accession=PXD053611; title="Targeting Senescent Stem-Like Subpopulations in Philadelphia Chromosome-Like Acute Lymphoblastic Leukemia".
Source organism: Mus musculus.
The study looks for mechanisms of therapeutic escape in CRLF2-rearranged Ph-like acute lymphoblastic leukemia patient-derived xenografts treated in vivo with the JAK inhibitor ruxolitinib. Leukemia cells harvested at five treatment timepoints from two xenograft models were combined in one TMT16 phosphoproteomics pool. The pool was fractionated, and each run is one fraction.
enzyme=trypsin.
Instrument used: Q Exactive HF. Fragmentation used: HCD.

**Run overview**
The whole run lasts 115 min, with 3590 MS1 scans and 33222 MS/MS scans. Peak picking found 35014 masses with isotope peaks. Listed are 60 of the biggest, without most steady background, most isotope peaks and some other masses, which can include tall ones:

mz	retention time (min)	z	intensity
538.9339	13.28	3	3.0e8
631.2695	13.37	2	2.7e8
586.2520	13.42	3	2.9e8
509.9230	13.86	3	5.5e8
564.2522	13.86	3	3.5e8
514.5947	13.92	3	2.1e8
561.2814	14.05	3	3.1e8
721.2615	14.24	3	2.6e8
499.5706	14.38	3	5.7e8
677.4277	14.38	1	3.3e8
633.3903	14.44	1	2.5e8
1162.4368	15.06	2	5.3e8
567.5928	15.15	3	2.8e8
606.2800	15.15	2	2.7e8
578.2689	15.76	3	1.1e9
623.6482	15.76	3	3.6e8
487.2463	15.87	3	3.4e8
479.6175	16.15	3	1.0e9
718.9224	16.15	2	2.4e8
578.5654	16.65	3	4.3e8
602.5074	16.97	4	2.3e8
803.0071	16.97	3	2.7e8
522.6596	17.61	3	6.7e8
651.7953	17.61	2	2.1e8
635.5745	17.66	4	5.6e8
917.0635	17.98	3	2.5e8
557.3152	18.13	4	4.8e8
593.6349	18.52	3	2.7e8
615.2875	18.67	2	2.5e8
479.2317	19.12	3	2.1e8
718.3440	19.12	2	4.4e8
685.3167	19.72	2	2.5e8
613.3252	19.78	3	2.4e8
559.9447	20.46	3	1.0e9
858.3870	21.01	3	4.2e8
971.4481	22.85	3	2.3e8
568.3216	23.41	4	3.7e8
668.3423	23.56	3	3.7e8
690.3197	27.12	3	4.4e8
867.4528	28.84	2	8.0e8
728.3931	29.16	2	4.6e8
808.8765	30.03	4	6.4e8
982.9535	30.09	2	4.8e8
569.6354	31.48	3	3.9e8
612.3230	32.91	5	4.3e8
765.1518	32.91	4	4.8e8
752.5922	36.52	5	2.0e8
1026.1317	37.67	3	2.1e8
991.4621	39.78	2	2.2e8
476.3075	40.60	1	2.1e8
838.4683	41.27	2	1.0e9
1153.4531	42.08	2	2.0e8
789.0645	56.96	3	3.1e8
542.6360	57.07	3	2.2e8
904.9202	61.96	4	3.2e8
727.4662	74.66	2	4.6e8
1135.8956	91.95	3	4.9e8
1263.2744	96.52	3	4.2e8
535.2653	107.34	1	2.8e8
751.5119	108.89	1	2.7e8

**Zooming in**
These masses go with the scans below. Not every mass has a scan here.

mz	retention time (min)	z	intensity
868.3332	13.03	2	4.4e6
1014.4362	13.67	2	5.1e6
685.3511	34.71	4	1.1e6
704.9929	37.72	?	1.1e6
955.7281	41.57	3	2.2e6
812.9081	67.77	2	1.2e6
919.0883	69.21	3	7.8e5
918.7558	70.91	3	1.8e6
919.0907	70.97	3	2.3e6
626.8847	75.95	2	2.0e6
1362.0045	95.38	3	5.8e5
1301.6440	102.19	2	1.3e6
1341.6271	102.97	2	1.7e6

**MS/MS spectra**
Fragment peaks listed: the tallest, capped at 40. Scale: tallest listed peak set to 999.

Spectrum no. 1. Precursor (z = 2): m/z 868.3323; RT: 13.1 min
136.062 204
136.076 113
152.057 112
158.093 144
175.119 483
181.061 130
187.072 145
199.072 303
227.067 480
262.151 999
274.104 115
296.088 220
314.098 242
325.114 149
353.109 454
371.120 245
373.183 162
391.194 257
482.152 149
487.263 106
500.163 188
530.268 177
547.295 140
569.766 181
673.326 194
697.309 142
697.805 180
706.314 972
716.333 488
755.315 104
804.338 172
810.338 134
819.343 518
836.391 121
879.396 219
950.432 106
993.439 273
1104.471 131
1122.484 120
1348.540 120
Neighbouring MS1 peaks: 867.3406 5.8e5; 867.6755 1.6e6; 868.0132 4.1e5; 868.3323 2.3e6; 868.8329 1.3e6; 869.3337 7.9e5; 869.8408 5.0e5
Annotated peaks:
175.119 y(1) +R
262.151 y(2) +S
391.194 y(3) +E
547.295 y(4) +R
569.766 y(9)++
706.314 y(12)++ +SGE
158.093 y(1)-NH3
373.183 y(3)-H2O
530.268 y(4)-NH3
716.333 y(6)-NH3
879.396 y(7)-NH3
993.439 y(8)-NH3
697.309 y(12)-H2O++
697.805 y(12)-NH3++
755.315 y(13)-NH3++
227.067 b(2)-H3PO4
314.098 b(3)-H3PO4
371.120 b(4)-H3PO4
500.163 b(5)-H3PO4
819.343 parent-H3PO4++
187.072 GE internal
274.104 SGE internal
136.076 imm(Y)
Candidate: (ac)-S(ph)DSGEQNYGERESR
Est. probability: 55%
Also possible: (ac)-SDS(ph)GEQNYGERESR, 40%
Positional isomers that this scan does not fully resolve.

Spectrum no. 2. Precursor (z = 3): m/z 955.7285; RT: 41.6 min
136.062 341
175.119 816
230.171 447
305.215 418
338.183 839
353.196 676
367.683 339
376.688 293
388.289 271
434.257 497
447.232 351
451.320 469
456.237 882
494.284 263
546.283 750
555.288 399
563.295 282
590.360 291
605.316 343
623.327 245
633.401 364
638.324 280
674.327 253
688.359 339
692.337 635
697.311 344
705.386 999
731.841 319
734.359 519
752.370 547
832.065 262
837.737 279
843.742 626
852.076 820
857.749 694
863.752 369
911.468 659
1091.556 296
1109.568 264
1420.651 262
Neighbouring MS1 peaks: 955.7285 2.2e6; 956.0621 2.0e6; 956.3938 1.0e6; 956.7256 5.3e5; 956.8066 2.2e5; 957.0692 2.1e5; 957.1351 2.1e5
Annotated peaks:
175.119 y(1) +R
338.183 y(2) +Y
494.284 y(3) +R
623.327 y(4) +E
752.370 y(5) +E
376.688 y(5)++
434.257 b(1) +(tmtpro)-E
590.360 b(2) +R
705.386 b(3) +D
353.196 b(3)++
605.316 y(4)-H2O
734.359 y(5)-H2O
367.683 y(5)-H2O++
688.359 b(3)-NH3
911.468 b(5)-H3PO4
456.237 b(5)-H3PO4++
1109.568 b(7)-H3PO4
555.288 b(7)-H3PO4++
305.215 cleaved tag
Candidate: (tmtpro)-ERDHS(ph)PTPS(ph)VFNS(ph)DEERYR
Est. probability: 55%
Also possible: (tmtpro)-ERDHS(ph)PT(ph)PS(ph)VFNSDEERYR, 20%; (tmtpro)-ERDHS(ph)PT(ph)PSVFNS(ph)DEERYR, 15%
Positional isomers that this scan does not fully resolve.

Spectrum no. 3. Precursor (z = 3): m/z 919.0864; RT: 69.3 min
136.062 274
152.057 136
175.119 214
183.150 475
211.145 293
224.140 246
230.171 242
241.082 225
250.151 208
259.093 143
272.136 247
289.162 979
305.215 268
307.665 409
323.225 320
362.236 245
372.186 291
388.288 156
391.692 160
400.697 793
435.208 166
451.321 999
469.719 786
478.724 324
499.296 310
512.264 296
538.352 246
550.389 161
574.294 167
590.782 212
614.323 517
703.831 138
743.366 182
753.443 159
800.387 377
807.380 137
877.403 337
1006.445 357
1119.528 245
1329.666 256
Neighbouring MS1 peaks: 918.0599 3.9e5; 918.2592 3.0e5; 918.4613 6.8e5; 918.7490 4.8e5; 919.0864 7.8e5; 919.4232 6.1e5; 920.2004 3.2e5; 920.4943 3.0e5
Annotated peaks:
175.119 y(1) +R
289.162 y(2) +N
574.294 y(5) +VAD
877.403 y(8) +SSE
1006.445 y(9) +E
1119.528 y(10) +I
1329.666 y(12) +PL
362.236 b(1) +(tmtpro)-G
499.296 b(2) +H
250.151 b(2)++
614.323 b(3) +D
307.665 b(3)++
743.366 b(4) +E
372.186 b(4)++
800.387 b(5) +G
400.697 b(5)++
272.136 y(2)-NH3
391.692 b(5)-H2O++
435.208 b(6)-H3PO4++
478.724 b(7)-H3PO4++
183.150 PL-CO internal
211.145 PL internal
241.082 EE-H2O internal
259.093 EE internal
305.215 cleaved tag
Candidate: (tmtpro)-GHDEGS(ph)SLEEPLIESSEVADNR with an M+1 precursor
Est. probability: 80%
Also possible: (tmtpro)-GHDEGSS(ph)LEEPLIESSEVADNR with an M+1 precursor, 20%
Positional isomers that this scan does not fully resolve.

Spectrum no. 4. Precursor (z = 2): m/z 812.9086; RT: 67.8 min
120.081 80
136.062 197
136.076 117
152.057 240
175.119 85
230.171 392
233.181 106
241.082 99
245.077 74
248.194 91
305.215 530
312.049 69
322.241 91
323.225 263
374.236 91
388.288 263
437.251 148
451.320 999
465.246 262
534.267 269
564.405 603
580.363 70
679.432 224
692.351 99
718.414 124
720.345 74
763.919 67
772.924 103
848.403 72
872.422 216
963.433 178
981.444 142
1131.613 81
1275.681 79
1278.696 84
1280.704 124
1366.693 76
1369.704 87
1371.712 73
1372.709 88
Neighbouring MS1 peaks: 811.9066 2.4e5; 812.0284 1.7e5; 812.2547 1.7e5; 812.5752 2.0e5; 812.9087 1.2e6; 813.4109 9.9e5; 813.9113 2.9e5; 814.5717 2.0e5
Annotated peaks:
451.320 y(1) +K(tmtpro)
564.405 y(2) +L
679.432 y(3) +D
465.246 b(1) +(tmtpro)-C(cam)
534.267 b(2)-H3PO4
720.345 b(3)-H3PO4
848.403 b(4)-H3PO4
963.433 b(5)-H3PO4
437.251 a(1)
763.919 parent-H3PO4++
305.215 cleaved tag
Candidate: (tmtpro)-C(cam)S(ph)WQDLK(tmtpro)
Est. probability: 99%

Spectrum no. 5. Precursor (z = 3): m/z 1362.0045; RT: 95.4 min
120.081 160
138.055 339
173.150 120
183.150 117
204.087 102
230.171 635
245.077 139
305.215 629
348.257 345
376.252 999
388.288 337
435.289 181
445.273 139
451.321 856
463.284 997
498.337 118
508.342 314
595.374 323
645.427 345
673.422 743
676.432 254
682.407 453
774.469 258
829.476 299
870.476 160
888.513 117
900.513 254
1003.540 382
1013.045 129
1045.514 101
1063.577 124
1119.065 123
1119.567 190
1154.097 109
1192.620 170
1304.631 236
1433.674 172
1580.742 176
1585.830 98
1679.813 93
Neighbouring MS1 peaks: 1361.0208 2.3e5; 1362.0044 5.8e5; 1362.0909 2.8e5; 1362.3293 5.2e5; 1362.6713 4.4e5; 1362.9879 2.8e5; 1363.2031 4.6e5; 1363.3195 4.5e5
Annotated peaks:
451.321 y(1) +K(tmtpro)
508.342 y(2) +G
595.374 y(3) +S
682.407 y(4) +S
829.476 y(5) +F
900.513 y(6) +A
1063.577 y(7) +Y
1192.620 y(8) +E
870.476 y(10)++ +K(tmtpro)D
1013.045 y(13)++ +GLD
376.252 b(1) +(tmtpro)-A
463.284 b(2) +S
673.422 b(4) +PI
774.469 b(5) +T
888.513 b(6) +N
1003.540 b(7) +D
1304.631 b(10) +GED
1433.674 b(11) +E
1580.742 b(12) +F
1679.813 b(13) +V
445.273 b(2)-H2O
348.257 a(1)
435.289 a(2)
645.427 a(4)
245.077 ED internal
120.081 imm(F)
305.215 cleaved tag
Candidate: (tmtpro)-ASPITNDGEDEFVPS(ph)DGLDK(tmtpro)DEYAFSSGK(tmtpro) with an M+1 precursor
Est. probability: 90%

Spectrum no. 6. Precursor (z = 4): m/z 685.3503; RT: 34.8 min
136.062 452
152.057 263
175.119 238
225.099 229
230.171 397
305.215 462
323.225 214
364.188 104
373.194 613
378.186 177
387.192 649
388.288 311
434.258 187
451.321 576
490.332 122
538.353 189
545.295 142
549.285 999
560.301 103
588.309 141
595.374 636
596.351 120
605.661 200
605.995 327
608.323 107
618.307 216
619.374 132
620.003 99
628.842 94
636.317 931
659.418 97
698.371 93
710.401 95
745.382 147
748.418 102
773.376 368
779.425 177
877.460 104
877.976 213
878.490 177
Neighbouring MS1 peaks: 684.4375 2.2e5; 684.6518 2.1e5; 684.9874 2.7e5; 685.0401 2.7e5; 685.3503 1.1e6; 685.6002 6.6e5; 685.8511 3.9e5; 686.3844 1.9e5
Annotated peaks:
451.321 y(1) +K(tmtpro)
538.353 y(2) +S
595.374 y(3) +G
710.401 y(4) +D
618.307 y(11)+++
434.258 b(1) +(tmtpro)-E
549.285 b(2) +D
636.317 b(3) +S
773.376 b(4) +H
387.192 b(4)++
545.295 b(9)+++
588.309 b(10)+++ +E
779.425 y(5)-H3PO4
878.490 y(6)-H3PO4
877.976 y(11)-H3PO4++
378.186 b(4)-H2O++
608.323 a(3)
745.382 a(4)
225.099 SH internal
490.332 GK(tmtpro) internal
619.374 GK(tmtpro)E internal
748.418 GK(tmtpro)EE internal
305.215 cleaved tag
Candidate: (tmtpro)-EDSHIGK(tmtpro)EEEVS(ph)DGSK(tmtpro)
Est. probability: 99%

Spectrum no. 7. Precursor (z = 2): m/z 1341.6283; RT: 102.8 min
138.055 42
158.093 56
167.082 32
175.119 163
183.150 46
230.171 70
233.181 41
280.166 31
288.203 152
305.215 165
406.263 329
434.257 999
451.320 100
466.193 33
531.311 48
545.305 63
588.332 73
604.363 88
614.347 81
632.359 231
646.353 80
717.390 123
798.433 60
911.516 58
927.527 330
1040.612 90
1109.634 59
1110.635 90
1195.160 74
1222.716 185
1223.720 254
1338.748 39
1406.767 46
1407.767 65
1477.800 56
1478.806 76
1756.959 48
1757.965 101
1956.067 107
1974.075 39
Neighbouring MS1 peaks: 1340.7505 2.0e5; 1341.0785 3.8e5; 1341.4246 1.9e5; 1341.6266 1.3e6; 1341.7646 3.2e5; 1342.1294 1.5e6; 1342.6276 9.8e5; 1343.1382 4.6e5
Annotated peaks:
175.119 y(1) +R
288.203 y(2) +L
545.305 y(4) +QE
646.353 y(5) +T
717.390 y(6) +A
927.527 y(8) +PI
1040.612 y(9) +L
434.257 b(1) +(tmtpro)-E
531.311 b(2) +P
632.359 b(3) +T
158.093 y(1)-NH3
1109.634 y(10)-H3PO4
1222.716 y(11)-H3PO4
614.347 b(3)-H2O
798.433 b(5)-H3PO4
911.516 b(6)-H3PO4
406.263 a(1)
604.363 a(3)
305.215 cleaved tag
1223.720 y(11)-H3PO4 iso1
Candidate: (tmtpro)-EPTPS(ph)IAS(ph)DIS(ph)LPIATQELR
Est. probability: 95%

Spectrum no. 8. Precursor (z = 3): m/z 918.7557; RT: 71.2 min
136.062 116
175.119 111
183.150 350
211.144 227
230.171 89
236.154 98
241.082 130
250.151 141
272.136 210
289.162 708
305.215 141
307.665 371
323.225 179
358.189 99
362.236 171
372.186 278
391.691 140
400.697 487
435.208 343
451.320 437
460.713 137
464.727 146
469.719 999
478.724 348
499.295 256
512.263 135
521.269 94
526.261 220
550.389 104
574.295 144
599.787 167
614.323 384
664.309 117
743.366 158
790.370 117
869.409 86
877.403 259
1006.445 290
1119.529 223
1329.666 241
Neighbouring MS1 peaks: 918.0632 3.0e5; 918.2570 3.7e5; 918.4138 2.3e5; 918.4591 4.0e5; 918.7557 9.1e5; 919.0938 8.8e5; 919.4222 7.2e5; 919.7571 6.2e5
Annotated peaks:
175.119 y(1) +R
289.162 y(2) +N
574.295 y(5) +VAD
790.370 y(7) +SE
877.403 y(8) +S
1006.445 y(9) +E
1119.529 y(10) +I
1329.666 y(12) +PL
362.236 b(1) +(tmtpro)-G
499.295 b(2) +H
250.151 b(2)++
614.323 b(3) +D
307.665 b(3)++
743.366 b(4) +E
372.186 b(4)++
400.697 b(5)++ +G
272.136 y(2)-NH3
391.691 b(5)-H2O++
869.409 b(6)-H3PO4
435.208 b(6)-H3PO4++
478.724 b(7)-H3PO4++
599.787 b(9)-H3PO4++
664.309 b(10)-H3PO4++
183.150 PL-CO internal
211.144 PL internal
305.215 cleaved tag
Candidate: (tmtpro)-GHDEGS(ph)SLEEPLIESSEVADNR
Est. probability: 90%
Also possible: (tmtpro)-GHDEGSS(ph)LEEPLIESSEVADNR, 10%
Positional isomers that this scan does not fully resolve.

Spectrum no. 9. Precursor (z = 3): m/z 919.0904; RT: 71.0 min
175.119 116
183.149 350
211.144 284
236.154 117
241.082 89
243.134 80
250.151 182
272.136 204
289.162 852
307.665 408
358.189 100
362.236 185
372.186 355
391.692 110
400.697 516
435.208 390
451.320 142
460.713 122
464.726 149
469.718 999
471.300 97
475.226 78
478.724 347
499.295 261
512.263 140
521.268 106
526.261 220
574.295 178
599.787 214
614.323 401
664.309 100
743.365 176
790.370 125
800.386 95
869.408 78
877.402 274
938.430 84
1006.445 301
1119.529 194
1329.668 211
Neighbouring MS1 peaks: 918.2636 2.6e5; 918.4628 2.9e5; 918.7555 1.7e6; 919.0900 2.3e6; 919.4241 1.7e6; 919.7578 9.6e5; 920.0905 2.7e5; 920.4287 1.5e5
Annotated peaks:
175.119 y(1) +R
289.162 y(2) +N
475.226 y(4) +AD
574.295 y(5) +V
790.370 y(7) +SE
877.402 y(8) +S
1006.445 y(9) +E
1119.529 y(10) +I
1329.668 y(12) +PL
362.236 b(1) +(tmtpro)-G
499.295 b(2) +H
250.151 b(2)++
614.323 b(3) +D
307.665 b(3)++
743.365 b(4) +E
372.186 b(4)++
800.386 b(5) +G
400.697 b(5)++
272.136 y(2)-NH3
391.692 b(5)-H2O++
869.408 b(6)-H3PO4
435.208 b(6)-H3PO4++
478.724 b(7)-H3PO4++
599.787 b(9)-H3PO4++
664.309 b(10)-H3PO4++
471.300 a(2)
183.149 PL-CO internal
211.144 PL internal
243.134 LE internal
Candidate: (tmtpro)-GHDEGS(ph)SLEEPLIESSEVADNR with an M+1 precursor
Est. probability: 85%
Also possible: (tmtpro)-GHDEGSS(ph)LEEPLIESSEVADNR with an M+1 precursor, 15%
Positional isomers that this scan does not fully resolve.

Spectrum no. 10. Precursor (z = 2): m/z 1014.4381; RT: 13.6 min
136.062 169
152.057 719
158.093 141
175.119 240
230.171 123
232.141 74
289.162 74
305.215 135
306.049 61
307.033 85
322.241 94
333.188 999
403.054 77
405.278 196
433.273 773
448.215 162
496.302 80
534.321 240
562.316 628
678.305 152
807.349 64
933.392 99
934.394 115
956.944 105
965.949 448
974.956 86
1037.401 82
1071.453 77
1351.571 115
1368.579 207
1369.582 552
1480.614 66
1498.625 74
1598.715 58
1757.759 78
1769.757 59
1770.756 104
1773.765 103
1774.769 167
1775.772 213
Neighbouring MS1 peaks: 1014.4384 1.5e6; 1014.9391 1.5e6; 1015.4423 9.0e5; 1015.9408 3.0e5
Annotated peaks:
175.119 y(1) +R
232.141 y(2) +G
333.188 y(3) +T
1071.453 y(10)
433.273 b(2) +(tmtpro)-AG
562.316 b(3) +E
158.093 y(1)-NH3
1368.579 y(13)-H3PO4
405.278 a(2)
534.321 a(3)
305.215 cleaved tag
Candidate: (tmtpro)-AGEIS(ph)DLSANS(ph)GETGR
Est. probability: 40%
Also possible: (tmtpro)-AGEIS(ph)DLS(ph)ANSGETGR, 35%
Positional isomers that this scan does not fully resolve.

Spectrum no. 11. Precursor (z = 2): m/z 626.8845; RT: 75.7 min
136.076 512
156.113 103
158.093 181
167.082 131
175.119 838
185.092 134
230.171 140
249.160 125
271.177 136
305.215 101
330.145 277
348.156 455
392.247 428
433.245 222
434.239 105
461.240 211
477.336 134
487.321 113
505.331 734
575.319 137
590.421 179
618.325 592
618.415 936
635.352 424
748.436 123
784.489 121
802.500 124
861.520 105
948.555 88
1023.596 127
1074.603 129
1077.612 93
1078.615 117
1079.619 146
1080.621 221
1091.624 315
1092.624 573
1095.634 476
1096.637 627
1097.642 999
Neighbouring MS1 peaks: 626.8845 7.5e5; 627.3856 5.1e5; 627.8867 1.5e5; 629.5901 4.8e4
Annotated peaks:
175.119 y(1) +R
635.352 y(5)
748.436 y(6) +I
861.520 y(7) +L
392.247 b(1) +(tmtpro)-S
505.331 b(2) +L
618.415 b(3) +I
802.500 b(5) +PS
158.093 y(1)-NH3
271.177 y(2)-NH3
434.239 y(3)-NH3
618.325 y(5)-NH3
487.321 b(2)-H2O
784.489 b(5)-H2O
477.336 a(2)
590.421 a(3)
167.082 PS-H2O internal
185.092 PS internal
330.145 PSY-H2O internal
348.156 PSY internal
461.240 IPSY internal
136.076 imm(Y)
305.215 cleaved tag
Candidate: (tmtpro)-SLIPSYIR
Est. probability: 99%

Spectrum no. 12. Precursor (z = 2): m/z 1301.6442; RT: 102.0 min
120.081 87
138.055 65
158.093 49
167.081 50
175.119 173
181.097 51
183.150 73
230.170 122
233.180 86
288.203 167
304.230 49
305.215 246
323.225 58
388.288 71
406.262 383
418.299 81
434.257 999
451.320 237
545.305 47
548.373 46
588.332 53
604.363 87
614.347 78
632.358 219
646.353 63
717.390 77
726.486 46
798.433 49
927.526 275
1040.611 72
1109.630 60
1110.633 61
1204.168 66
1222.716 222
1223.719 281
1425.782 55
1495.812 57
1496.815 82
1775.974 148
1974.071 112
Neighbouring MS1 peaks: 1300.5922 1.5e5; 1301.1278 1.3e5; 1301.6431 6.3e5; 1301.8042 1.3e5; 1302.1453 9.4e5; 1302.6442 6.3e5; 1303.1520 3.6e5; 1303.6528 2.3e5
Against scan 7, the neutral mass is about 79.97 Da lighter. The peaks in common include scan 7's b(3), y(1), y(2), y(4), y(5), y(6), y(8) and y(9).
Annotated peaks:
175.119 y(1) +R
288.203 y(2) +L
545.305 y(4) +QE
646.353 y(5) +T
717.390 y(6) +A
927.526 y(8) +PI
1040.611 y(9) +L
434.257 b(1) +(tmtpro)-E
632.358 b(3) +PT
158.093 y(1)-NH3
1109.630 y(10)-H3PO4
1222.716 y(11)-H3PO4
1495.812 y(14)-H3PO4
614.347 b(3)-H2O
798.433 b(5)-H3PO4
406.262 a(1)
604.363 a(3)
305.215 cleaved tag
1110.633 y(10)-H3PO4 iso1
1223.719 y(11)-H3PO4 iso1
1496.815 y(14)-H3PO4 iso1
Candidate: (tmtpro)-EPTPS(ph)IASDIS(ph)LPIATQELR
Est. probability: 95%

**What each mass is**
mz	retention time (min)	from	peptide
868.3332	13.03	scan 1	(ac)-S(ph)DSGEQNYGERESR (site uncertain)
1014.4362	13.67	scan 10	(tmtpro)-AGEIS(ph)DLSANS(ph)GETGR (only a guess)
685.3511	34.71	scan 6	(tmtpro)-EDSHIGK(tmtpro)EEEVS(ph)DGSK(tmtpro)
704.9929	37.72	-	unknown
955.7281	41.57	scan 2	(tmtpro)-ERDHS(ph)PTPS(ph)VFNS(ph)DEERYR (site uncertain)
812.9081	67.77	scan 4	(tmtpro)-C(cam)S(ph)WQDLK(tmtpro)
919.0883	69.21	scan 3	(tmtpro)-GHDEGS(ph)SLEEPLIESSEVADNR with an M+1 precursor (site uncertain)
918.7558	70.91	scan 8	(tmtpro)-GHDEGS(ph)SLEEPLIESSEVADNR (site uncertain)
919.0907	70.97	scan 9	(tmtpro)-GHDEGS(ph)SLEEPLIESSEVADNR with an M+1 precursor (site uncertain)
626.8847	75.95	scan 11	(tmtpro)-SLIPSYIR
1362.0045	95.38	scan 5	(tmtpro)-ASPITNDGEDEFVPS(ph)DGLDK(tmtpro)DEYAFSSGK(tmtpro) with an M+1 precursor
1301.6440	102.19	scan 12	(tmtpro)-EPTPS(ph)IASDIS(ph)LPIATQELR
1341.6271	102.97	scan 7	(tmtpro)-EPTPS(ph)IAS(ph)DIS(ph)LPIATQELR